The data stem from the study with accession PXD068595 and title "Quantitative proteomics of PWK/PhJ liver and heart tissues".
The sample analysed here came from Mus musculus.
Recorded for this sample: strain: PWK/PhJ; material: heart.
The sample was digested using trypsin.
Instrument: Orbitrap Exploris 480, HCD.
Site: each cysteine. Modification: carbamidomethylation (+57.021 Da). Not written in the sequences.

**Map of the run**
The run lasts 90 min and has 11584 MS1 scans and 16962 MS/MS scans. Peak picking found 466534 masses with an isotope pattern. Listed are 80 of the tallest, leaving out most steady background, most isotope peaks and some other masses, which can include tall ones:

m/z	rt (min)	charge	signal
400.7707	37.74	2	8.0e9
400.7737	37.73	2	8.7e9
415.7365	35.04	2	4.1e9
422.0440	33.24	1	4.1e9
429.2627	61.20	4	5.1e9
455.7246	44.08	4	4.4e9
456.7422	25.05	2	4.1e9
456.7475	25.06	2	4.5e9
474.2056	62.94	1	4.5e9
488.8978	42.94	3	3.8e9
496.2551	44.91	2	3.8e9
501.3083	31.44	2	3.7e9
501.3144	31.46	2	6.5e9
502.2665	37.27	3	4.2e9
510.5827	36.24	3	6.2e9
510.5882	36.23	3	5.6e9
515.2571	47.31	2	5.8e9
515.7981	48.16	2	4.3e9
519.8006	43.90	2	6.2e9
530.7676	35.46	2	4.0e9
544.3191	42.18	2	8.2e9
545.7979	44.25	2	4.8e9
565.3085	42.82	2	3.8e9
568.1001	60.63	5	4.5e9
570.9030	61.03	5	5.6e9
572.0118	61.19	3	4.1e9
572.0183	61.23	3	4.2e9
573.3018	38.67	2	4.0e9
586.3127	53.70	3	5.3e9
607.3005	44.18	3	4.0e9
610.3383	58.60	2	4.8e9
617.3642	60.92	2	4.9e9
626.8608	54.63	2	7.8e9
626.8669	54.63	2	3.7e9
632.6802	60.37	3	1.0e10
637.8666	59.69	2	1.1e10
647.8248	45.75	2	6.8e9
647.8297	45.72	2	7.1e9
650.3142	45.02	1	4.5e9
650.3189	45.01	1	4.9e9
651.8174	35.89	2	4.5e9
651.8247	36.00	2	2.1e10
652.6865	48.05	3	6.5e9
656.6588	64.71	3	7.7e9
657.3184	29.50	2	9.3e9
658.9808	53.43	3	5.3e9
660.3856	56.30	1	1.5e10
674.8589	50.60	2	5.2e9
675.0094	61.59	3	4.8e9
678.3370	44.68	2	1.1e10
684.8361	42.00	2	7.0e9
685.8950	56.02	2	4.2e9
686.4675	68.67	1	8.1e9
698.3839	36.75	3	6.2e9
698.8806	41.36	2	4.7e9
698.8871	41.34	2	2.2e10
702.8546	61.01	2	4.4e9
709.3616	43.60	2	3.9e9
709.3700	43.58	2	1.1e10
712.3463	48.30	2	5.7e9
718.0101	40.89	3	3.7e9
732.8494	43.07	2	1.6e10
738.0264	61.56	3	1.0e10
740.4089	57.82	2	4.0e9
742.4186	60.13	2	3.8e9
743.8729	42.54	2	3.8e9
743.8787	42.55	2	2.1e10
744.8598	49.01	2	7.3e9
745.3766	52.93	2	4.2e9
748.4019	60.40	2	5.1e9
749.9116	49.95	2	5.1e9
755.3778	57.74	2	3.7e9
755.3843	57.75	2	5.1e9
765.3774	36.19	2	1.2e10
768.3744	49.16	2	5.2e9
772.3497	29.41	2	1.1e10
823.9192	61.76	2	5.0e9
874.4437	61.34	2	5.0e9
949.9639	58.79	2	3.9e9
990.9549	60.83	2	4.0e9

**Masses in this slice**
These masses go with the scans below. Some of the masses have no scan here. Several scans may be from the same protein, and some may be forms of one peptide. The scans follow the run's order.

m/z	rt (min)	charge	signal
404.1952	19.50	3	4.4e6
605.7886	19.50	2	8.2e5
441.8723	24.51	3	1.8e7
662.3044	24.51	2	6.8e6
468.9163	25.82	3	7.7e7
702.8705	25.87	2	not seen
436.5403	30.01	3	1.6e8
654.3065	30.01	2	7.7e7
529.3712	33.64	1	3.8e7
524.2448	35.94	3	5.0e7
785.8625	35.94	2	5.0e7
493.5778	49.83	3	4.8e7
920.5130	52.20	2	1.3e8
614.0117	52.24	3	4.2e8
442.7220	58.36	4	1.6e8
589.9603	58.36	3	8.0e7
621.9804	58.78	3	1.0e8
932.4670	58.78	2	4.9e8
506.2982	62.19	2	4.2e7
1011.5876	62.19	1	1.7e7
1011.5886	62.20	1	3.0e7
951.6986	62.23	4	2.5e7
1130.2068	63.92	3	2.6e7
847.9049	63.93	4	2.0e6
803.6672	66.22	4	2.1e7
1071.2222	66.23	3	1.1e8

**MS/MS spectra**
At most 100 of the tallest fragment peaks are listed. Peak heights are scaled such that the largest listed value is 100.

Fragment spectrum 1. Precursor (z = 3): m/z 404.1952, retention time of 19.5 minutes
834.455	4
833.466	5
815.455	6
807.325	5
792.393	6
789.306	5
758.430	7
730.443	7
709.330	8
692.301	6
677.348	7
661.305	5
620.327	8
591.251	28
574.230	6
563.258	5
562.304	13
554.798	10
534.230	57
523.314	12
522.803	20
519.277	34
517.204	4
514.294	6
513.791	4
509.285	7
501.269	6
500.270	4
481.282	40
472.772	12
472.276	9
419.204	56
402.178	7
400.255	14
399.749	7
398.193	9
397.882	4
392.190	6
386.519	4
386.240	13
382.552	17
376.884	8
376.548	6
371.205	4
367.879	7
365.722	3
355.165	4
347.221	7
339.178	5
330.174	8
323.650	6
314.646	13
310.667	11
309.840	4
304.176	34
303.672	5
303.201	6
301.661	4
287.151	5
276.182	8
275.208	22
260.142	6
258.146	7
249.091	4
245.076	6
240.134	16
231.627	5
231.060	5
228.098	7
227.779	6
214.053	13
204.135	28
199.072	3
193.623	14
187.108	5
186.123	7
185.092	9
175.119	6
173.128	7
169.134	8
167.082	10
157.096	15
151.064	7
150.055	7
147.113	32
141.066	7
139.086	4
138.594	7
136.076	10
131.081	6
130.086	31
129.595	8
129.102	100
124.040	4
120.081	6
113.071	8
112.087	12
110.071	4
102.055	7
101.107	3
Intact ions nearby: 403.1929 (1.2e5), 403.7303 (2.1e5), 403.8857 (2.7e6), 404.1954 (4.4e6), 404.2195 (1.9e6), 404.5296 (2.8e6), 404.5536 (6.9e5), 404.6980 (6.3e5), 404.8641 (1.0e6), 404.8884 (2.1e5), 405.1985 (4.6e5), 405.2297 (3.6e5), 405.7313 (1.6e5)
Assignments: y1 +K (147.113); y2 +K (275.208); y4 +DE (519.277); y4++ (260.142); y5 +T (620.327); y5++ (310.667); y6 +G (677.348); y6++ (339.178); b2 +RF (304.176); b3 +N(deam) (419.204); b4 +D (534.230); b5 +G (591.251); b6 +T (692.301); b7 +D (807.325); y1-H2O (129.102); y1-NH3 (130.086); y2-NH3++ (129.595); y3-H2O (386.240); y3-H2O++ (193.623); y4-H2O (501.269); y5-H2O++ (301.661); y6-H2O++ (330.174); b2-NH3 (287.151); b3-NH3 (402.178); b4-NH3 (517.204); b5-NH3 (574.230); a2 (276.182); a5 (563.258); precursor-H2O+++ (398.193); internal-N(deam)D (231.060); internal-EK-H2O (240.134); internal-DE (245.076); internal-EK (258.146); Imm-K (101.107); Imm-E (102.055); Imm-R-NH3 (112.087); Imm-F (120.081)
Match: RFN(deam)DGTDEKK, probability 99%
Source protein: ATP synthase F(1) complex subunit alpha, mitochondrial (Atp5f1a, Q03265)

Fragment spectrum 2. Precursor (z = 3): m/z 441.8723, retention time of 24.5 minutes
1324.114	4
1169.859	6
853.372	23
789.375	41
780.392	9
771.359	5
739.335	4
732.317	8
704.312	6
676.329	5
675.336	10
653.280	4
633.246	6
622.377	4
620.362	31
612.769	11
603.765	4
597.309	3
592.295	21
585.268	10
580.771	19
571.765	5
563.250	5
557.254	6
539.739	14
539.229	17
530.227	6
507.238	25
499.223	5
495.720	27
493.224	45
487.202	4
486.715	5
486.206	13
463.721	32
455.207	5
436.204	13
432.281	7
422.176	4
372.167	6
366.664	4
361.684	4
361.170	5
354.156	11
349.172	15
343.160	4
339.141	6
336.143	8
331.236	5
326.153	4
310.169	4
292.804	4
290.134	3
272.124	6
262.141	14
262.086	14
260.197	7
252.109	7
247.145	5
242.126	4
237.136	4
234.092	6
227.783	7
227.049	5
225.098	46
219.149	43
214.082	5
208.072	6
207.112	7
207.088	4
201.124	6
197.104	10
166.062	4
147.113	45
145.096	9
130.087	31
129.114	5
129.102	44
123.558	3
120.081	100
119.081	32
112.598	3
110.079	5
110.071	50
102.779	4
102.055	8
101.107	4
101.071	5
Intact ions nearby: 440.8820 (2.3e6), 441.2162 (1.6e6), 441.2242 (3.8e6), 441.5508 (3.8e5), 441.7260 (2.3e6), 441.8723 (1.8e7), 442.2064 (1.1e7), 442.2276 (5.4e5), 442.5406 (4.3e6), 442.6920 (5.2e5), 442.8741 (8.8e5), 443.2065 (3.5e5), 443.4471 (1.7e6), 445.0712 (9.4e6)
Assignments: y1 +K (147.113); y2 +D (262.141); y3 +S (349.172); y4 +S (436.204); y5 +G (493.224); y6 +V (592.295); y7 +M(ox) (739.335); y8 +N (853.372); y9++ +H (495.720); y10++ +S (539.229); y11++ +F (612.769); b2 +VF (247.145); b5 +SHN (585.268); b6 +M(ox) (732.317); b6++ (366.664); y1-H2O (129.102); y1-NH3 (130.087); y7-CH4SO (675.336); y8-CH4SO (789.375); y9-CH4SO++ (463.721); y9-H2O++ (486.715); y9-NH3++ (487.202); y10-CH4SO++ (507.238); y10-H2O++ (530.227); y11-CH4SO++ (580.771); y11-H2O++ (603.765); a2 (219.149); internal-SH-CO (197.104); internal-SH-H2O (207.088); internal-SH (225.098); internal-NM(ox)-CO (234.092); internal-HN (252.109); internal-NM(ox) (262.086); internal-SHN (339.141); internal-FSH-H2O (354.156); internal-FSH (372.167); Imm-K (101.107); Imm-H (110.071); Imm-F (120.081)
Match: VFSHNM(ox)VGSSDK, probability 99%
Source protein: Myosin-binding protein C, cardiac-type (Mybpc3, O70468)

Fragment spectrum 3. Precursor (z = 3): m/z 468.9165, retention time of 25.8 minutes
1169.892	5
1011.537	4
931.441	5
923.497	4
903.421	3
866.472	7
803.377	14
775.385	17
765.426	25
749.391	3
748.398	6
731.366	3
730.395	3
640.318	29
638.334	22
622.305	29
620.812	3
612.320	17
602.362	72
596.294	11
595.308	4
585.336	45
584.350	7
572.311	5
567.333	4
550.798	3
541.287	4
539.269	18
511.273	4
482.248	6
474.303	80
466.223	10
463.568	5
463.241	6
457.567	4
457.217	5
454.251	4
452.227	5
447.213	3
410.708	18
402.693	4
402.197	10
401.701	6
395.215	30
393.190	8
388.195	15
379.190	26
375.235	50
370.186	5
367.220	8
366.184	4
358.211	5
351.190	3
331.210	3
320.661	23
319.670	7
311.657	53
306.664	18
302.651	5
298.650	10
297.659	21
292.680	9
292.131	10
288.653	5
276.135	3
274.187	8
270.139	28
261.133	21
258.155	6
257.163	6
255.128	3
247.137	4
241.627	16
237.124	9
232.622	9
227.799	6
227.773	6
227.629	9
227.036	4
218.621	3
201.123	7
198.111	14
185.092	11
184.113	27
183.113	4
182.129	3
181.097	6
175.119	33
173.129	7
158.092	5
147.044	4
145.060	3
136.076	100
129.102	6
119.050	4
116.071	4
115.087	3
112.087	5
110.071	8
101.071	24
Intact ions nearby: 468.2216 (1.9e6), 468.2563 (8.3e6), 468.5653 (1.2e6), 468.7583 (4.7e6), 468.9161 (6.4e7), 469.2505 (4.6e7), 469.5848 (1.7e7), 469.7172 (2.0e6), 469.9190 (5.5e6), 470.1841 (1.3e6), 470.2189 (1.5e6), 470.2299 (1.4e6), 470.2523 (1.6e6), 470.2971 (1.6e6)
Assignments: y1 +R (175.119); y2 +V (274.187); y3 +T (375.235); y4 +V (474.303); y5 +Q (602.362); y6 +Y (765.426); y7 +T (866.472); y8 +G (923.497); b2 +RT (258.155); b3 +H (395.215); b3++ (198.111); b4 +S (482.248); b4++ (241.627); b5 +G (539.269); b5++ (270.139); b6 +T (640.318); b6++ (320.661); b7 +Y (803.377); b7++ (402.197); b8 +Q (931.441); b8++ (466.223); y1-NH3 (158.092); y2-NH3 (257.163); y3-NH3 (358.211); y5-H2O (584.350); y5-NH3 (585.336); y5-H2O++ (292.680); y6-NH3 (748.398); b4-H2O++ (232.622); b5-H2O++ (261.133); b6-H2O (622.305); b6-H2O++ (311.657); b7-H2O++ (393.190); b8-H2O++ (457.217); a3 (367.220); a4 (454.251); a5 (511.273); a6 (612.320); a7 (775.385); precursor-NH3+++ (463.241); internal-SG (145.060); internal-VT-CO (173.129); internal-VT-H2O (183.113); internal-VT (201.123); internal-YQ (292.131); Imm-Q (101.071); Imm-H (110.071); Imm-R-NH3 (112.087); Imm-Y (136.076)
Match: RTHSGTYQVTVR, probability 99%
Source protein: Myosin-binding protein C, cardiac-type (Mybpc3, O70468)

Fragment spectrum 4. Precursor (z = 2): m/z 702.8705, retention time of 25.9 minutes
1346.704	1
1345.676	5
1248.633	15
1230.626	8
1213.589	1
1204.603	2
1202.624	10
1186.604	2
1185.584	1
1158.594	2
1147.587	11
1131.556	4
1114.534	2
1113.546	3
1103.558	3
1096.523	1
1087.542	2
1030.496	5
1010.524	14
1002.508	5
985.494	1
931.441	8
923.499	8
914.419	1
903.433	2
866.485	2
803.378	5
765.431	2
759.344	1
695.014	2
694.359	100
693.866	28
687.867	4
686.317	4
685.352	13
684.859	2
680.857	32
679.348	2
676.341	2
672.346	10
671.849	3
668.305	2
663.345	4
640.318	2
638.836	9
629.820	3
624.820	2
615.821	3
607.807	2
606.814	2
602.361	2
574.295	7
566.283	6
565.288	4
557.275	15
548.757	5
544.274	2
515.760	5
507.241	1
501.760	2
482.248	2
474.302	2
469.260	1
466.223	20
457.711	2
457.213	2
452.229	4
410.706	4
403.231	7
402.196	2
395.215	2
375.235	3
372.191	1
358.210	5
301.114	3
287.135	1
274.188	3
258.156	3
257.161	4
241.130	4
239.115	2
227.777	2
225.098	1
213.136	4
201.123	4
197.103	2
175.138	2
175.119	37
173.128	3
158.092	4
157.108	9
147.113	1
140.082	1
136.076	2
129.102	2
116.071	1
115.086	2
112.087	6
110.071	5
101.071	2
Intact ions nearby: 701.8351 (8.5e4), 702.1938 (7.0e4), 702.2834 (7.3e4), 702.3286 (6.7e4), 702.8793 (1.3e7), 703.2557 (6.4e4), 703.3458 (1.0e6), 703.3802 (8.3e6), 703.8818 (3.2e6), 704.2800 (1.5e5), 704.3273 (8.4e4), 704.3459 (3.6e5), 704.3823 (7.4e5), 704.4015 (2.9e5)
The same neutral mass as scan 3, in a different charge state and at about the same time. Recurring here: that scan's y1, y2, y3, y4, y5, y6, y7 and y8.
Assignments: y1 +R (175.119); y2 +V (274.188); y3 +T (375.235); y4 +V (474.302); y5 +Q (602.361); y6 +Y (765.431); y7 +T (866.485); y8 +G (923.499); y9 +S (1010.524); y10 +H (1147.587); y10++ (574.295); y11 +T (1248.633); y11++ (624.820); b2 +RT (258.156); b3 +H (395.215); b4 +S (482.248); b6 +GT (640.318); b7 +Y (803.378); b7++ (402.196); b8 +Q (931.441); b8++ (466.223); b9 +V (1030.496); b9++ (515.760); b10 +T (1131.556); b10++ (566.283); b11 +V (1230.626); b11++ (615.821); y1-H2O (157.108); y1-NH3 (158.092); y2-NH3 (257.161); y3-NH3 (358.210); y10-H2O++ (565.288); b2-NH3 (241.130); b8-NH3 (914.419); b8-H2O++ (457.213); b8-NH3++ (457.711); b9-NH3++ (507.241); b10-H2O (1113.546); b10-NH3 (1114.534); b10-H2O++ (557.275); b11-NH3 (1213.589); b11-H2O++ (606.814); a9 (1002.508); a10 (1103.558); a11 (1202.624); precursor-H2O++ (693.866); precursor-NH3++ (694.359); internal-VT-CO (173.128); internal-HS-CO (197.103); internal-VT (201.123); internal-HS (225.098); internal-TH (239.115); Imm-Q (101.071); Imm-H (110.071); Imm-R-NH3 (112.087); Imm-Y (136.076)
Match: RTHSGTYQVTVR, probability 99%
Source protein: Myosin-binding protein C, cardiac-type (Mybpc3, O70468)

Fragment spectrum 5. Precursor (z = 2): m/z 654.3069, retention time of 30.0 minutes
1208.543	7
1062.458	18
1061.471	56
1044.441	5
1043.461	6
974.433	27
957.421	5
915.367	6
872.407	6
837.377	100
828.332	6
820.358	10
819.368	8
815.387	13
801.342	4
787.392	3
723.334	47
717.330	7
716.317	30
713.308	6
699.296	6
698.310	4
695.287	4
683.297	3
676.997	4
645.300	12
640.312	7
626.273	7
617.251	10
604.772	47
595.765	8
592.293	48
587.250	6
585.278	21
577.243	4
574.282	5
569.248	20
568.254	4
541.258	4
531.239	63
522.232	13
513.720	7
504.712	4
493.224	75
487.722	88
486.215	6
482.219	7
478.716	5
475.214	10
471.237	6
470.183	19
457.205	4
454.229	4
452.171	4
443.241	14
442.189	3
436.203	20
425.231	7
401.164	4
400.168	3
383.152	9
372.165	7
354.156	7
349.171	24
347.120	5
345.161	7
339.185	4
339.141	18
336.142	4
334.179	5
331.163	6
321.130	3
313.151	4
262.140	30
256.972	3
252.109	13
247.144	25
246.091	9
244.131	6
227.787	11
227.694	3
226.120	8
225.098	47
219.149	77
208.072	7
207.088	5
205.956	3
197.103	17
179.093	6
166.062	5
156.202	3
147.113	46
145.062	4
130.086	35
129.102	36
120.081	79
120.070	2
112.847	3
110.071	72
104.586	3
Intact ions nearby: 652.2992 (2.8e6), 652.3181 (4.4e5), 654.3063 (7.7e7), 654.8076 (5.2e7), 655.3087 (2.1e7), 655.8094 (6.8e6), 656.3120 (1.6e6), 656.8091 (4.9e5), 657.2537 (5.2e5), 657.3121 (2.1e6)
Relative to scan 2, the neutral mass is about 16.00 Da lighter. The peaks in common include scan 2's b2, b5, y1, y2, y3, y4, y5 and y6. Shifted by that mass, divided by the ion's charge: scan 2's b6 to 716.317, y7 to 723.334, y8 to 837.377, y9++ to 487.722, y10++ to 531.239.
Assignments: y1 +K (147.113); y2 +D (262.140); y3 +S (349.171); y4 +S (436.203); y5 +G (493.224); y6 +V (592.293); y7 +M (723.334); y8 +N (837.377); y9 +H (974.433); y9++ (487.722); y10 +S (1061.471); y10++ (531.239); y11 +F (1208.543); y11++ (604.772); b2 +VF (247.144); b3 +S (334.179); b4 +H (471.237); b5 +N (585.278); b6 +M (716.317); b7 +V (815.387); b8 +G (872.407); y1-H2O (129.102); y1-NH3 (130.086); y2-H2O (244.131); y3-H2O (331.163); y5-H2O (475.214); y6-H2O (574.282); y8-H2O (819.368); y8-NH3 (820.358); y9-H2O++ (478.716); y10-H2O (1043.461); y10-NH3 (1044.441); y10-H2O++ (522.232); y11-H2O++ (595.765); b5-NH3 (568.254); b6-H2O (698.310); b6-NH3 (699.296); a2 (219.149); a4 (443.241); a7 (787.392); precursor-H2O++ (645.300); internal-GS (145.062); internal-SH-CO (197.103); internal-SH-H2O (207.088); internal-SH (225.098); internal-NM (246.091); internal-HN (252.109); internal-SHN-H2O (321.130); internal-SHN (339.141); internal-NMV (345.161); internal-GSSD (347.120); internal-FSH-H2O (354.156); internal-FSH (372.165); internal-HNM (383.152); internal-SHNM (470.183); internal-HNMV (482.219); Imm-H (110.071); Imm-F (120.081)
Match: VFSHNMVGSSDK, probability 99%
Source protein: Myosin-binding protein C, cardiac-type (Mybpc3, O70468)

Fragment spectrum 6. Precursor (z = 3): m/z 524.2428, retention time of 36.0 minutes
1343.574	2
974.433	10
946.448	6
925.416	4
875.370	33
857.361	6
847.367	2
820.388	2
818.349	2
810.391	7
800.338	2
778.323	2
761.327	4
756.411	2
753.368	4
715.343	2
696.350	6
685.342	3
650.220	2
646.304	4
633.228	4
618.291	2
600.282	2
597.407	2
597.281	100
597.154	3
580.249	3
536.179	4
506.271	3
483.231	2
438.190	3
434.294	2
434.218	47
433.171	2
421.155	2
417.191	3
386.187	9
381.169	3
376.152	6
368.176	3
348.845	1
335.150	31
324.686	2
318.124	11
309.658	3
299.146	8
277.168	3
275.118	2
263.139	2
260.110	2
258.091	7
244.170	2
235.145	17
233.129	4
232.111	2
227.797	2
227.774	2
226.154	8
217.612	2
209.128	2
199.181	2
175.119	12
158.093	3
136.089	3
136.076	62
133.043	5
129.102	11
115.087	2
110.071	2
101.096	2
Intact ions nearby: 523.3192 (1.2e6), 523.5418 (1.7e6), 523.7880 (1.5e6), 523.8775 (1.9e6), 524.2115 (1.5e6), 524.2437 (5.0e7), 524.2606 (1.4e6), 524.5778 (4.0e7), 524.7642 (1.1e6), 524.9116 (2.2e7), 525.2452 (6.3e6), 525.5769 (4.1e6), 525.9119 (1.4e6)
Assignments: y1 +R (175.119); y2 +C (335.150); y3 +V (434.218); y3++ (217.612); y4 +Y (597.281); y4++ (299.146); y5 +V (696.350); y6 +G (753.368); y7 +G (810.391); y8 +D (925.416); b2 +KP (226.154); b3 +C (386.187); b4 +P (483.231); b5 +Y (646.304); b6 +D (761.327); b6++ (381.169); b7 +G (818.349); b8 +G (875.370); b8++ (438.190); b9 +V (974.433); y1-NH3 (158.093); y2-NH3 (318.124); y3-NH3 (417.191); y4-NH3 (580.249); b2-NH3 (209.128); b3-H2O (368.176); b7-H2O (800.338); b8-H2O (857.361); a9 (946.448); internal-VY-CO (235.145); internal-PC (258.091); internal-VY (263.139); internal-PYD (376.152); internal-CPY (421.155); internal-PYDG (433.171); internal-CPYD (536.179); internal-PCPYD (633.228); Imm-C(cam) (133.043); Imm-Y (136.076)
Match: KPCPYDGGVYVCR, probability 99%
Source protein: Myosin-binding protein C, cardiac-type (Mybpc3, O70468)

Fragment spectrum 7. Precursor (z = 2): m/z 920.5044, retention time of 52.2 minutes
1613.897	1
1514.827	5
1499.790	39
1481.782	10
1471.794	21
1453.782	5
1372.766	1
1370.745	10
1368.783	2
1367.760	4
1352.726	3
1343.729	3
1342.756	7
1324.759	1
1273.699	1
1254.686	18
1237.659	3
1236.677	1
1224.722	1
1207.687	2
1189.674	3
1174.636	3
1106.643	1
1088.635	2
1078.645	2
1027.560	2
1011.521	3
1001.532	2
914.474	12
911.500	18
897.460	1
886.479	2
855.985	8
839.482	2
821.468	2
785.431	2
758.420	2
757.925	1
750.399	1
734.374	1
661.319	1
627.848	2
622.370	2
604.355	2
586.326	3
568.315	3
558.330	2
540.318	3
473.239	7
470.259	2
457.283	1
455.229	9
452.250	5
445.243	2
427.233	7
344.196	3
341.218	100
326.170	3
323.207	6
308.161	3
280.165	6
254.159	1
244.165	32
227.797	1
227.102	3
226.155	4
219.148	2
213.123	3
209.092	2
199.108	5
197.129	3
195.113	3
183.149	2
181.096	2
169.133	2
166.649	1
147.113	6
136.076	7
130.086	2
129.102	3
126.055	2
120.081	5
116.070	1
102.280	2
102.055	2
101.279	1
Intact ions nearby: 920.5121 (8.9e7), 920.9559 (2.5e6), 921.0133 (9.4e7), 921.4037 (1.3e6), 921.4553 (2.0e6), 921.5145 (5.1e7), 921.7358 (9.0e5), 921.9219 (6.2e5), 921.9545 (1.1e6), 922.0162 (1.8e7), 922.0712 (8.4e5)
Assignments: y1 +K (147.113); y2 +P (244.165); y3 +P (341.218); y4 +E (470.259); y6 +TY (734.374); y9 +PGI (1001.532); y11 +PR (1254.686); y11++ (627.848); y12 +I (1367.760); y13 +F (1514.827); y13++ (757.925); y14 +V (1613.897); y15++ +P (855.985); b2 +EP (227.102); b3 +V (326.170); b4 +F (473.239); b5 +I (586.326); b7 +PR (839.482); b10 +PGI (1106.643); b11 +T (1207.687); b11++ (604.355); b12 +Y (1370.745); b13 +E (1499.790); b13++ (750.399); y1-H2O (129.102); y1-NH3 (130.086); y2-H2O (226.155); y3-H2O (323.207); y4-H2O (452.250); y8-H2O (886.479); y11-H2O (1236.677); y11-NH3 (1237.659); b2-H2O (209.092); b3-H2O (308.161); b4-H2O (455.229); b5-H2O (568.315); b7-H2O (821.468); b10-H2O (1088.635); b11-H2O (1189.674); b12-H2O (1352.726); b13-H2O (1481.782); a1 (102.055); a2 (199.108); a4 (445.243); a5 (558.330); a10 (1078.645); a12 (1342.756); a13 (1471.794); precursor-H2O++ (911.500); internal-PV-CO (169.133); internal-PP (195.113); internal-PV (197.129); internal-PR (254.159); internal-PVF (344.196); internal-PVFI (457.283); internal-PRPGIT (622.370); internal-PGITYE (661.319); Imm-F (120.081); Imm-Y (136.076); y13++ isotope (758.420)
Match: EPVFIPRPGITYEPPK, probability 99%
Source protein: Myosin-binding protein C, cardiac-type (Mybpc3, O70468)

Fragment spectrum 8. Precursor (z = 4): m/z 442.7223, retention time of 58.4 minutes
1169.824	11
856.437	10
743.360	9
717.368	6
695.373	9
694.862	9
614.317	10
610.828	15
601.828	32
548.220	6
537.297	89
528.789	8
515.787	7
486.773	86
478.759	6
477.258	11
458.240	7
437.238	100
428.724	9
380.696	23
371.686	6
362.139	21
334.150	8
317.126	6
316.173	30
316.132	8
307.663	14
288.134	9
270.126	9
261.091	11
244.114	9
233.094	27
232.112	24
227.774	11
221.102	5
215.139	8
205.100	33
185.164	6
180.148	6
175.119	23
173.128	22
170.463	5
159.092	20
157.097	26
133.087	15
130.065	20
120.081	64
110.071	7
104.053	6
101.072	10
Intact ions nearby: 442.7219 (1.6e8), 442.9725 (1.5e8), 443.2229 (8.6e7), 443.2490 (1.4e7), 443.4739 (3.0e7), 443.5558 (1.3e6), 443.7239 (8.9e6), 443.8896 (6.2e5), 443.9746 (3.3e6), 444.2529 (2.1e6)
Assignments: y1 +R (175.119); y4++ +HYR (316.173); y5++ +E (380.696); y6++ +L (437.238); y7++ +V (486.773); y8++ +T (537.297); y9++ +F (610.828); b2 +TM (233.094); b3 +E (362.139); b4 +W (548.220); y3-NH3 (477.258); y4-NH3 (614.317); y4-NH3++ (307.663); y5-NH3 (743.360); y6-NH3 (856.437); y6-NH3++ (428.724); y8-NH3++ (528.789); y9-H2O++ (601.828); y10-H2O++ (694.862); a2 (205.100); internal-ME (261.091); internal-EW-CO (288.134); internal-EW (316.132); Imm-M (104.053); Imm-H (110.071); Imm-F (120.081); Imm-W (159.092)
Match: TMEWFTVLEHYRR, probability 99%
Source protein: Myosin-binding protein C, cardiac-type (Mybpc3, O70468)

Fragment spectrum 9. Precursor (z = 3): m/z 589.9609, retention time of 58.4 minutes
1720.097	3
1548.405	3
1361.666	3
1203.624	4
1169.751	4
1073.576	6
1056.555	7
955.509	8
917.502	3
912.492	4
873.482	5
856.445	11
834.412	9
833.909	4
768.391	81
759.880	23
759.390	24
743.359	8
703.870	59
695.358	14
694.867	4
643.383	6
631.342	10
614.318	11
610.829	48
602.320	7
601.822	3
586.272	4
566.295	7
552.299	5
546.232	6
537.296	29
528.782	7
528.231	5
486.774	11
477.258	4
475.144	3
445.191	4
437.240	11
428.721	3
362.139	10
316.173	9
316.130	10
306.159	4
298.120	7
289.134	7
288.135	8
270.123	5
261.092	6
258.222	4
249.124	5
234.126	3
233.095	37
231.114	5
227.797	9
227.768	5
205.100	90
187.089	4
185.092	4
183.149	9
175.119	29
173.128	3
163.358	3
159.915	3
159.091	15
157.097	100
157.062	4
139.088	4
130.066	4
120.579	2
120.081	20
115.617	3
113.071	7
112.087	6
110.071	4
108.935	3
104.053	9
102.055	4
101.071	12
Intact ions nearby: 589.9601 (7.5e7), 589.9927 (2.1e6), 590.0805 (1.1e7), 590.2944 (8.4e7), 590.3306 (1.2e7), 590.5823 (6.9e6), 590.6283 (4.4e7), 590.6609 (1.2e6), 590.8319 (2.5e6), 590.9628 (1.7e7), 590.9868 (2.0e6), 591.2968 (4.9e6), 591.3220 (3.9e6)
Same neutral mass as scan 8, in a different charge state and at about the same time. Shared peaks include that scan's b2, b3, y1, y4++, y6++, y7++, y8++ and y9++.
Assignments: y1 +R (175.119); y4 +HYR (631.342); y4++ (316.173); y6++ +LE (437.240); y7++ +V (486.774); y8 +T (1073.576); y8++ (537.296); y9++ +F (610.829); y10++ +W (703.870); y11++ +E (768.391); y12++ +M (833.909); b2 +TM (233.095); b3 +E (362.139); y3-NH3 (477.258); y4-NH3 (614.318); y5-NH3 (743.359); y6-NH3 (856.445); y6-NH3++ (428.721); y7-NH3 (955.509); y8-NH3 (1056.555); y8-NH3++ (528.782); y9-NH3 (1203.624); y9-H2O++ (601.822); y9-NH3++ (602.320); y10-H2O++ (694.867); y10-NH3++ (695.358); y11-H2O++ (759.390); y11-NH3++ (759.880); a2 (205.100); internal-FT-H2O (231.114); internal-FT (249.124); internal-ME (261.092); internal-EW-CO (288.135); internal-EW-H2O (298.120); internal-EW (316.130); internal-EHYR (586.272); Imm-E (102.055); Imm-M (104.053); Imm-H (110.071); Imm-R-NH3 (112.087); Imm-F (120.081); Imm-W (159.091)
Match: TMEWFTVLEHYRR, probability 99%
Source protein: Myosin-binding protein C, cardiac-type (Mybpc3, O70468)

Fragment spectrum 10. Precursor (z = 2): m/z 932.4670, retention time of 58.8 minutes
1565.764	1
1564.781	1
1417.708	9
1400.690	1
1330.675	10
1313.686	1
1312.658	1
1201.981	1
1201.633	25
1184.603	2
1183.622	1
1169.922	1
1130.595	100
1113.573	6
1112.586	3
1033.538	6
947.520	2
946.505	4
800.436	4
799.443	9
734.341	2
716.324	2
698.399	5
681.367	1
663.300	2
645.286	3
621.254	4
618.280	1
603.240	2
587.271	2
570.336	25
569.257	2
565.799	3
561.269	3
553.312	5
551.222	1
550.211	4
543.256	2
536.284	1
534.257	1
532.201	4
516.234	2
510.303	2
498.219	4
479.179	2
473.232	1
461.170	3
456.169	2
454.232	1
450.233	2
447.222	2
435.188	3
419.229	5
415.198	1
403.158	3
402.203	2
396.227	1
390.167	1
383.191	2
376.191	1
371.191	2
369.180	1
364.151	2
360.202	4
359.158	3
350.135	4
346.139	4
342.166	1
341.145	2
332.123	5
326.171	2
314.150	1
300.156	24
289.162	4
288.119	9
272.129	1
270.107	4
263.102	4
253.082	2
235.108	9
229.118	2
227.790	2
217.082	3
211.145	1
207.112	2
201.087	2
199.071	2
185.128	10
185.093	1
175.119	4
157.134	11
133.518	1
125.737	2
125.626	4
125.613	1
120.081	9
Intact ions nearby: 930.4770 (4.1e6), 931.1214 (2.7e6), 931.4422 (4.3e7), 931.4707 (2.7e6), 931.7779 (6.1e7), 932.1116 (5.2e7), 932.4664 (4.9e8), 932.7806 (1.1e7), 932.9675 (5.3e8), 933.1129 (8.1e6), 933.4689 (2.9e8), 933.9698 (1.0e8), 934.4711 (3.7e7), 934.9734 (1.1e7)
Assignments: y1 +R (175.119); y2 +N (289.162); y3 +A (360.202); y5 +PL (570.336); y6 +Q (698.399); y7 +T (799.443); y8 +F (946.505); y9 +S (1033.538); y10 +P (1130.595); y10++ (565.799); y11 +A (1201.633); y12 +E (1330.675); y13 +S (1417.708); y14 +F (1564.781); b2 +AL (185.128); b3 +D (300.156); b4 +F (447.222); b5 +S (534.257); b6 +E (663.300); b7 +A (734.341); y5-NH3 (553.312); y6-NH3 (681.367); y10-H2O (1112.586); y10-NH3 (1113.573); y11-H2O (1183.622); y11-NH3 (1184.603); y12-H2O (1312.658); y13-NH3 (1400.690); b6-H2O (645.286); b7-H2O (716.324); a2 (157.134); a4 (419.229); internal-PS (185.093); internal-SE-H2O (199.071); internal-EA (201.087); internal-FS-CO (207.112); internal-PL (211.145); internal-SE (217.082); internal-LD (229.118); internal-FS (235.108); internal-DF (263.102); internal-SEA-H2O (270.107); internal-SEA (288.119); internal-DFS-H2O (332.123); internal-FSE-H2O (346.139); internal-DFS (350.135); internal-FSE (364.151); internal-PLAN (396.227); internal-FSEA (435.188); internal-DFSE (479.179); internal-PSFTQ (561.269); Imm-F (120.081)
Match: ALDFSEAPSFTQPLANR, probability 99%
Source protein: Myosin-binding protein C, cardiac-type (Mybpc3, O70468)

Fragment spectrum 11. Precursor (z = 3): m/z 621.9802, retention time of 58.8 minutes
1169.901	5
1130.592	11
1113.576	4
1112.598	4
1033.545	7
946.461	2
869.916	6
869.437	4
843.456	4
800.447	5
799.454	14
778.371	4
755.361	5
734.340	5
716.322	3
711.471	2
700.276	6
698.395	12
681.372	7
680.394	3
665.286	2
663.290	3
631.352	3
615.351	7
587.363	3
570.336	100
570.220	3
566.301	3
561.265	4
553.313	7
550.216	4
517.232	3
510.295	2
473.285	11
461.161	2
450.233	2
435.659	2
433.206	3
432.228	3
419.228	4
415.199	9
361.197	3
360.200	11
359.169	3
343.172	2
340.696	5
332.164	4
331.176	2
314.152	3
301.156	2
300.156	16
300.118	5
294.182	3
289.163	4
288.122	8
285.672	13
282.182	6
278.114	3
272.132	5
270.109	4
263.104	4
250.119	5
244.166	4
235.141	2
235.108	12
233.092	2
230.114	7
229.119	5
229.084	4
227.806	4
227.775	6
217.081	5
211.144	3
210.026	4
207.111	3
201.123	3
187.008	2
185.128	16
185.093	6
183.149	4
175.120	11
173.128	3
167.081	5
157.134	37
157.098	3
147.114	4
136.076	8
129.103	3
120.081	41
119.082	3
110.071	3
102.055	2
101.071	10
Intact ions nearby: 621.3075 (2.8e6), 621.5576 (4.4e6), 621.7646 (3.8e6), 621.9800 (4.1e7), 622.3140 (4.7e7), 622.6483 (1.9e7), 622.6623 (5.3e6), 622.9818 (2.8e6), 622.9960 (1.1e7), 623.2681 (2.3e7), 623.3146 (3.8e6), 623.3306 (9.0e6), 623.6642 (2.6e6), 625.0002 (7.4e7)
The same neutral mass as scan 10, at another charge and at about the same time. Shared peaks include scan 10's y1, y2, y3, y5, y6, y7, y9 and y10.
Assignments: y1 +R (175.120); y2 +N (289.163); y3 +A (360.200); y4 +L (473.285); y5 +P (570.336); y5++ (285.672); y6 +Q (698.395); y7 +T (799.454); y9 +SF (1033.545); y10 +P (1130.592); b2 +AL (185.128); b3 +D (300.156); b7 (734.340); y2-NH3 (272.132); y3-NH3 (343.172); y5-NH3 (553.313); y6-NH3 (681.372); y10-H2O (1112.598); y10-NH3 (1113.576); b7-H2O (716.322); a2 (157.134); internal-PS-CO (157.098); internal-PS-H2O (167.081); internal-PL-CO (183.149); internal-PS (185.093); internal-LD-CO (201.123); internal-FS-CO (207.111); internal-PL (211.144); internal-SE (217.081); internal-LD (229.119); internal-TQ (230.114); internal-FS (235.108); internal-DF (263.104); internal-SEA-H2O (270.109); internal-PLA (282.182); internal-SEA (288.122); internal-PSFT (433.206); internal-PSFTQ (561.265); Imm-Q (101.071); Imm-E (102.055); Imm-F (120.081)
Match: ALDFSEAPSFTQPLANR, probability 99%
Source protein: Myosin-binding protein C, cardiac-type (Mybpc3, O70468)

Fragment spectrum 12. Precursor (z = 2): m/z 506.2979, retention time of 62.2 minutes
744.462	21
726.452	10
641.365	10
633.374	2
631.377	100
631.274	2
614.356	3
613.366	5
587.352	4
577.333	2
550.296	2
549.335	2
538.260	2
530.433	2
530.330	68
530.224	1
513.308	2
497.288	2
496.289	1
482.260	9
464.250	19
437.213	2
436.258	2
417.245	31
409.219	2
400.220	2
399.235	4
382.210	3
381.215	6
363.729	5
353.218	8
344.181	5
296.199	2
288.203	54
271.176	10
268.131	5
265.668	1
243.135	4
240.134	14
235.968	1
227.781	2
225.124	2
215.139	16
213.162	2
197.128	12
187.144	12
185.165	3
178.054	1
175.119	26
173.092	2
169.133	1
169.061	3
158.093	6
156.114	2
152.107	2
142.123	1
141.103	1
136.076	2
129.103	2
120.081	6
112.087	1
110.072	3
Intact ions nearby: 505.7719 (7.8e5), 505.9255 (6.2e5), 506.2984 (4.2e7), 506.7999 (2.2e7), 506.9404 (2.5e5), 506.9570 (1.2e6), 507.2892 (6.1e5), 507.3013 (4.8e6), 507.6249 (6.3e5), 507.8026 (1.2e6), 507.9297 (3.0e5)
Assignments: y1 +R (175.119); y2 +I (288.203); y3 +E (417.245); y4 +L (530.330); y4++ (265.668); y5 +T (631.377); y6 +L (744.462); b2 +(pyro)-QG (169.061); b3 +V (268.131); b4 +L (381.215); b5 +T (482.260); y1-NH3 (158.093); y2-NH3 (271.176); y3-H2O (399.235); y3-NH3 (400.220); y4-NH3 (513.308); y5-H2O (613.366); y5-NH3 (614.356); y6-H2O (726.452); y6-H2O++ (363.729); b5-H2O (464.250); b6-H2O (577.333); a3 (240.134); a4 (353.218); precursor-H2O++ (497.288); internal-LT-CO (187.144); internal-LT-H2O (197.128); internal-LT (215.139); internal-LE-H2O (225.124); internal-LE (243.135); internal-TLE (344.181); Imm-R-NH3 (112.087)
Match: (pyro)-QGVLTLEIR, probability 99%
Source protein: Myosin-binding protein C, cardiac-type (Mybpc3, O70468)

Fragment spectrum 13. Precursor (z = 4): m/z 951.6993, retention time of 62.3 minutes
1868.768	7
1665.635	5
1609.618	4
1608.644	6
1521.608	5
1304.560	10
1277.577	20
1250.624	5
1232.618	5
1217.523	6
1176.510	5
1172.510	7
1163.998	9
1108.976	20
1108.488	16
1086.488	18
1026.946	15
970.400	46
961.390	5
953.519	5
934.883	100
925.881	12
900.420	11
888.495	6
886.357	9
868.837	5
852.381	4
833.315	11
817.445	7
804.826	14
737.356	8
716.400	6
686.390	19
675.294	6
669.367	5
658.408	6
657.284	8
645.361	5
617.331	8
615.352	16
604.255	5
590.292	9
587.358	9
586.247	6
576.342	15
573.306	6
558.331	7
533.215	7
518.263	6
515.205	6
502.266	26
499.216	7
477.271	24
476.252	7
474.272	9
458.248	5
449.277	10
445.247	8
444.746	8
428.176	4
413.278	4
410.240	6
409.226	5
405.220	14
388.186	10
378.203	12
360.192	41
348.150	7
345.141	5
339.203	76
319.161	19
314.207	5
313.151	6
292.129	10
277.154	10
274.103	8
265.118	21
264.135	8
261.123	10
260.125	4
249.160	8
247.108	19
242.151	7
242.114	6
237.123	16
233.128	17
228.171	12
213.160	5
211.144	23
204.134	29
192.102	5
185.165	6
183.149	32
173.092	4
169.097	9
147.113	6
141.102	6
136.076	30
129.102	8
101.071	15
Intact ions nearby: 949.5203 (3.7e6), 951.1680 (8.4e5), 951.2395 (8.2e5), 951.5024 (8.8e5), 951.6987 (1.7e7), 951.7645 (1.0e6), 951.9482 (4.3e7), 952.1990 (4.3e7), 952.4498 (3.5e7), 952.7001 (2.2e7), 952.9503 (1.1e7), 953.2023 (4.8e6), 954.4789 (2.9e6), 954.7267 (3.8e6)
Assignments: y1 +K (147.113); y2 +G (204.134); y3 +N(deam) (319.161); y5 +RD (590.292); y6 +F (737.356); y7 +Y (900.420); y9 +GE (1086.488); y10 +M (1217.523); y11 +S (1304.560); y13 +GC (1521.608); y14 +S (1608.644); y14++ (804.826); y15++ +Y (886.357); y16 +P (1868.768); y16++ (934.883); y17++ +A (970.400); y18++ +L (1026.946); y19++ +Y (1108.488); y20++ +Q (1172.510); y22++ +PL (1277.577); b2 +YT (265.118); b3 +I (378.203); b4 +V (477.271); b5 +V (576.342); b13 (1250.624); y1-H2O (129.102); y16-H2O++ (925.881); y17-H2O++ (961.390); y20-NH3++ (1163.998); b2-H2O (247.108); b3-H2O (360.192); b5-H2O (558.331); b6-H2O (645.361); b7-H2O (716.400); b8-H2O (817.445); b9-H2O (888.495); b13-H2O (1232.618); a2 (237.123); a4 (449.277); internal-AP-CO (141.102); internal-AP (169.097); internal-AT (173.092); internal-PL-CO (183.149); internal-IV-CO (185.165); internal-PL (211.144); internal-IV (213.160); internal-PY-CO (233.128); internal-SAT-H2O (242.114); internal-LQ (242.151); internal-YL-CO (249.160); internal-SAT (260.125); internal-PY (261.123); internal-QY-CO (264.135); internal-ASD (274.103); internal-YL (277.154); internal-QY (292.129); internal-TIV (314.207); internal-PLQ (339.203); internal-ASDA (345.141); internal-APLQ (410.240); internal-TIVV (413.278); internal-YLAP (445.247); internal-QYLA (476.252); internal-PLQY (502.266); internal-PLQYL (615.352); internal-PLQYLA (686.390); Imm-Q (101.071); Imm-Y (136.076)
Match: YTIVVSATASDAAPLQYLAPYSGCSMGEYFRDN(deam)GK, probability 99%
Source protein: ATP synthase F(1) complex subunit alpha, mitochondrial (Atp5f1a, Q03265)

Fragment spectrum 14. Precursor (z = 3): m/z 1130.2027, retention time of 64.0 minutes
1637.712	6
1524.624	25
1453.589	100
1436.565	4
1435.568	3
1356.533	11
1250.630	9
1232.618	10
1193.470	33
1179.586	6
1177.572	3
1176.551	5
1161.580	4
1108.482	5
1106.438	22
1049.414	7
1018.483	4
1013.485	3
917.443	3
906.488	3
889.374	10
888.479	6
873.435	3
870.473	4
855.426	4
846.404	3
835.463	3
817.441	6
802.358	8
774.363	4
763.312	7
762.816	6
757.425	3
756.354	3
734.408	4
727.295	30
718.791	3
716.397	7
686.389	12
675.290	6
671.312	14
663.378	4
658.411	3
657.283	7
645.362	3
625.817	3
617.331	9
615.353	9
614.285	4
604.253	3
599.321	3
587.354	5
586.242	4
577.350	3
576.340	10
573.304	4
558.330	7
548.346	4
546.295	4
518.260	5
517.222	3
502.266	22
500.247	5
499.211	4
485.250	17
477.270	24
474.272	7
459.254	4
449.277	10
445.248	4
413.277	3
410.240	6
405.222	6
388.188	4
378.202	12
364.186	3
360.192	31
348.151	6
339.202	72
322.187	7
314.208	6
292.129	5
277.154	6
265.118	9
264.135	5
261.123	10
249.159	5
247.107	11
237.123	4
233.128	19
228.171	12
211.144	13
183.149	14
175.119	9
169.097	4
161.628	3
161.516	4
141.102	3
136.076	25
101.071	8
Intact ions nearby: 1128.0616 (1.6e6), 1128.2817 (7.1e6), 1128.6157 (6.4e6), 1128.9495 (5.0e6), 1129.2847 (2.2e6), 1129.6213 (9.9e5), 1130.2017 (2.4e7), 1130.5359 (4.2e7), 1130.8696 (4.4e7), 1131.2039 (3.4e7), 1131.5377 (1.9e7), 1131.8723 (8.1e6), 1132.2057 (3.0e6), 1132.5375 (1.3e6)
Compared with scan 13, this peptide measures about 415.18 Da lighter. Shared peaks include that scan's b2, b3, b4, b5 and b13. Shifted by that mass: scan 13's y7 to 485.250 (y3 here), y9 to 671.312 (y5 here), y10 to 802.358 (y6 here), y13 to 1106.438 (y9 here), y14 to 1193.470 (y10 here).
Assignments: y1 +R (175.119); y2 +F (322.187); y3 +Y (485.250); y4 +E (614.285); y5 +G (671.312); y6 +M (802.358); y8 +CS (1049.414); y9 +G (1106.438); y10 +S (1193.470); y11 +Y (1356.533); y12 +P (1453.589); y12++ (727.295); y13 +A (1524.624); y13++ (762.816); y14 +L (1637.712); b2 +YT (265.118); b3 +I (378.202); b4 +V (477.270); b5 +V (576.340); b6 +S (663.378); b7 +A (734.408); b8 +T (835.463); b9 +A (906.488); b12 +SDA (1179.586); b13 +A (1250.630); y12-H2O (1435.568); y12-NH3 (1436.565); y12-NH3++ (718.791); b2-H2O (247.107); b3-H2O (360.192); b4-H2O (459.254); b5-H2O (558.330); b6-H2O (645.362); b7-H2O (716.397); b8-H2O (817.441); b9-H2O (888.479); b12-H2O (1161.580); b13-H2O (1232.618); a2 (237.123); a4 (449.277); a5 (548.346); internal-AP-CO (141.102); internal-AP (169.097); internal-PL-CO (183.149); internal-PL (211.144); internal-PY-CO (233.128); internal-YL-CO (249.159); internal-PY (261.123); internal-QY-CO (264.135); internal-YL (277.154); internal-QY (292.129); internal-TIV (314.208); internal-PLQ (339.202); internal-APLQ (410.240); internal-TIVV (413.277); internal-YLAP (445.248); internal-PLQY (502.266); internal-PLQYL (615.353); internal-PLQYLA (686.389); Imm-Q (101.071); Imm-Y (136.076); y13++ isotope (763.312)
Match: YTIVVSATASDAAPLQYLAPYSGCSMGEYFR, probability 99%
Source protein: ATP synthase F(1) complex subunit alpha, mitochondrial (Atp5f1a, Q03265)

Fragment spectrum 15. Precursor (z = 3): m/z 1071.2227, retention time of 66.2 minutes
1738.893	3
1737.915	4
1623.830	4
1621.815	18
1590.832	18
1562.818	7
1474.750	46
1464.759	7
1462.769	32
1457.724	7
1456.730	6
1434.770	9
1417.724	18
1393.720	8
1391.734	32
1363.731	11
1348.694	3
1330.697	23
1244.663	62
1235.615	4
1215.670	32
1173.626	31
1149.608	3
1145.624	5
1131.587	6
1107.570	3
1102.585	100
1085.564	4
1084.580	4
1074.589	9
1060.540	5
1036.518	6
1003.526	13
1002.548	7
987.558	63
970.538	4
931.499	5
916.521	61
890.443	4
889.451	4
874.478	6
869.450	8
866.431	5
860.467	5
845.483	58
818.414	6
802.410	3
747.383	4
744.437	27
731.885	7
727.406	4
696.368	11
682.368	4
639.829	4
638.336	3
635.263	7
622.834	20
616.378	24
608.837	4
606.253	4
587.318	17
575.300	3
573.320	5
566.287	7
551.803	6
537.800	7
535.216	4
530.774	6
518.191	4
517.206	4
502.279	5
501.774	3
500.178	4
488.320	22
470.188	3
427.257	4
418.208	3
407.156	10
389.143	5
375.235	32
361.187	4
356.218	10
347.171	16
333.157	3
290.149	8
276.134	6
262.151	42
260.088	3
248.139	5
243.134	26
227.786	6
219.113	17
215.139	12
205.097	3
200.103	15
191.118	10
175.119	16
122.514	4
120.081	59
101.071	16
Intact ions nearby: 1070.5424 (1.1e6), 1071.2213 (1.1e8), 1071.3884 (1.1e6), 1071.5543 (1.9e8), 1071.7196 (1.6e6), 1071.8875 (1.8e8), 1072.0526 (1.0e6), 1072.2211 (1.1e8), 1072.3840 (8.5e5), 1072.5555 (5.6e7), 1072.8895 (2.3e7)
Assignments: y1 +R (175.119); y2 +S (262.151); y3 +L (375.235); y4 +L (488.320); y5 +Q (616.378); y6 +Q (744.437); y7 +T (845.483); y8 +A (916.521); y9 +A (987.558); y11 +LD (1215.670); y12 +D (1330.697); y13 +S (1417.724); y14 +G (1474.750); y15 +F (1621.815); b2 +LE (243.134); b3 +L (356.218); b4 +A (427.257); b7 +QYR (874.478); b8 +E (1003.526); b9 +V (1102.585); b9++ (551.803); b10 +A (1173.626); b10++ (587.318); b11 +A (1244.663); b11++ (622.834); b12 +F (1391.734); b12++ (696.368); b13 +A (1462.769); b13++ (731.885); b14 +Q (1590.832); b15++ +F (869.450); y6-NH3 (727.406); y9-NH3 (970.538); y14-H2O (1456.730); y14-NH3 (1457.724); y15-H2O++ (802.410); y16-H2O++ (866.431); b9-H2O (1084.580); b9-NH3 (1085.564); b16-NH3++ (889.451); a2 (215.139); a9 (1074.589); a10 (1145.624); a12 (1363.731); a13 (1434.770); internal-AF-CO (191.118); internal-AQ (200.103); internal-FG (205.097); internal-AF (219.113); internal-QF-CO (248.139); internal-GSD (260.088); internal-QF (276.134); internal-AAF (290.149); internal-QFG (333.157); internal-FAQ (347.171); internal-AAFA (361.187); internal-FGSD (407.156); internal-AFAQ (418.208); Imm-Q (101.071); Imm-F (120.081)
Match: LELAQYREVAAFAQFGSDLDAATQQLLSR, probability 99%
Source protein: ATP synthase F(1) complex subunit alpha, mitochondrial (Atp5f1a, Q03265)

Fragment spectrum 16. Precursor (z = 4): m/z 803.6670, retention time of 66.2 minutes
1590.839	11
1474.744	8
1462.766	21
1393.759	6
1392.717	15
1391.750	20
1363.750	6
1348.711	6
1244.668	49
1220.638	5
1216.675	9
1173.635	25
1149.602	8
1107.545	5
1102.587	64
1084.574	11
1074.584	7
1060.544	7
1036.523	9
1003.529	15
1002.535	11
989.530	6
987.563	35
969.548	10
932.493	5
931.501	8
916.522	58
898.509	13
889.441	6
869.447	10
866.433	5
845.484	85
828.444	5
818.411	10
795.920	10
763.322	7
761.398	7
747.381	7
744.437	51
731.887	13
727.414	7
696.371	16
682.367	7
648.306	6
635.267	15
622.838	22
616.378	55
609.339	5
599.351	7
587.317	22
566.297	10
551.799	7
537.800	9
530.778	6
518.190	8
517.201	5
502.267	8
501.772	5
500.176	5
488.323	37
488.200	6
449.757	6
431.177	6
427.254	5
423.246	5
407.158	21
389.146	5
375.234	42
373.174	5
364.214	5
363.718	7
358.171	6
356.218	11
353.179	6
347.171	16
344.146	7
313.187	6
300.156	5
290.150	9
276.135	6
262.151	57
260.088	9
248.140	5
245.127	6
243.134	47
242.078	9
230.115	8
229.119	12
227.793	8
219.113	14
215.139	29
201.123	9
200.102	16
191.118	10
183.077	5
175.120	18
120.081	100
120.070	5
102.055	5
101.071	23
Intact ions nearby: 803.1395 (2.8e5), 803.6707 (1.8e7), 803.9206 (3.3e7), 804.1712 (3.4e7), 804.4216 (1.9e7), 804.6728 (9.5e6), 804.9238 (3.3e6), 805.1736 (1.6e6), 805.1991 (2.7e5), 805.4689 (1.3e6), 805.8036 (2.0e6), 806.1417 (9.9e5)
Same neutral mass as scan 15, in a different charge state and at about the same time. Recurring here: scan 15's y3, y4, y5, y6, y7, y8, y9 and y14.
Assignments: y1 +R (175.120); y2 +S (262.151); y3 +L (375.234); y4 +L (488.323); y5 +Q (616.378); y6 +Q (744.437); y7 +T (845.484); y7++ (423.246); y8 +A (916.522); y9 +A (987.563); y14 (1474.744); b2 +LE (243.134); b3 +L (356.218); b4 +A (427.254); b8 (1003.529); b8++ (502.267); b9 +V (1102.587); b9++ (551.799); b10 +A (1173.635); b10++ (587.317); b11 +A (1244.668); b11++ (622.838); b12 +F (1391.750); b12++ (696.371); b13 +A (1462.766); b13++ (731.887); b14 +Q (1590.839); b14++ (795.920); b15++ +F (869.447); y2-NH3 (245.127); y5-NH3 (599.351); y6-NH3 (727.414); y6-H2O++ (363.718); y6-NH3++ (364.214); y8-H2O (898.509); y8-H2O++ (449.757); y9-H2O (969.548); y16-H2O++ (866.433); b9-H2O (1084.574); b16-NH3++ (889.441); a2 (215.139); a11 (1216.675); internal-AF-CO (191.118); internal-AQ (200.102); internal-LS (201.123); internal-AF (219.113); internal-EV (229.119); internal-TQ (230.115); internal-GSD-H2O (242.078); internal-QF-CO (248.140); internal-GSD (260.088); internal-QF (276.135); internal-AAF (290.150); internal-EVA (300.156); internal-LAQ (313.187); internal-DLD (344.146); internal-FAQ (347.171); internal-TQQ (358.171); internal-GSDL (373.174); internal-FGSD (407.158); internal-SDLD (431.177); Imm-Q (101.071); Imm-E (102.055); Imm-F (120.081)
Match: LELAQYREVAAFAQFGSDLDAATQQLLSR, probability 99%
Source protein: ATP synthase F(1) complex subunit alpha, mitochondrial (Atp5f1a, Q03265)

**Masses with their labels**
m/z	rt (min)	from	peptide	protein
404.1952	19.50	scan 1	RFN(deam)DGTDEKK	Atp5f1a
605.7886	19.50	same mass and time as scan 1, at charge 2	RFN(deam)DGTDEKK	Atp5f1a
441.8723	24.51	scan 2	VFSHNM(ox)VGSSDK	Mybpc3
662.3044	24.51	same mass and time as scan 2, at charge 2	VFSHNM(ox)VGSSDK	Mybpc3
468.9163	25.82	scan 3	RTHSGTYQVTVR	Mybpc3
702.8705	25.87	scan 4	RTHSGTYQVTVR	Mybpc3
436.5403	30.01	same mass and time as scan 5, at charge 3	VFSHNMVGSSDK	Mybpc3
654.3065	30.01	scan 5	VFSHNMVGSSDK	Mybpc3
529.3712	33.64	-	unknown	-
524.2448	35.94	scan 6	KPCPYDGGVYVCR	Mybpc3
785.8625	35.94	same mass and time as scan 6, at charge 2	KPCPYDGGVYVCR	Mybpc3
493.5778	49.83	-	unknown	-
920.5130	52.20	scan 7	EPVFIPRPGITYEPPK	Mybpc3
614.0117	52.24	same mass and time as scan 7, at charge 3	EPVFIPRPGITYEPPK	Mybpc3
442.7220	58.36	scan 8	TMEWFTVLEHYRR	Mybpc3
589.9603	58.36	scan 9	TMEWFTVLEHYRR	Mybpc3
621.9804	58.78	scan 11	ALDFSEAPSFTQPLANR	Mybpc3
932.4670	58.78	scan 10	ALDFSEAPSFTQPLANR	Mybpc3
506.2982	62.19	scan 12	(pyro)-QGVLTLEIR	Mybpc3
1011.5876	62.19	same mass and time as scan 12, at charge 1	(pyro)-QGVLTLEIR	Mybpc3
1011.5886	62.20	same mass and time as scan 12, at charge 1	(pyro)-QGVLTLEIR	Mybpc3
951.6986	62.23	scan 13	YTIVVSATASDAAPLQYLAPYSGCSMGEYFRDN(deam)GK	Atp5f1a
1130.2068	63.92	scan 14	YTIVVSATASDAAPLQYLAPYSGCSMGEYFR	Atp5f1a
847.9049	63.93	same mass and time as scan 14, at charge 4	YTIVVSATASDAAPLQYLAPYSGCSMGEYFR	Atp5f1a
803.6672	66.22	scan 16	LELAQYREVAAFAQFGSDLDAATQQLLSR	Atp5f1a
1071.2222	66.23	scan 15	LELAQYREVAAFAQFGSDLDAATQQLLSR	Atp5f1a

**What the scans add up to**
- Scans 1, 13, 14, 15 and 16: 4 peptides of ATP synthase F(1) complex subunit alpha, mitochondrial (Atp5f1a, Q03265). These scans cover residues 231-240, 271-305 and 435-463 of its 553 residues.
- Scans 2, 3, 4, 5, 6, 7, 8, 9, 10, 11 and 12: 7 peptides of Myosin-binding protein C, cardiac-type (Mybpc3, O70468). These scans cover residues 1033-1044, 1105-1117, 1135-1146, 1152-1167, 1170-1186 and 1229-1250 of its 1270 residues.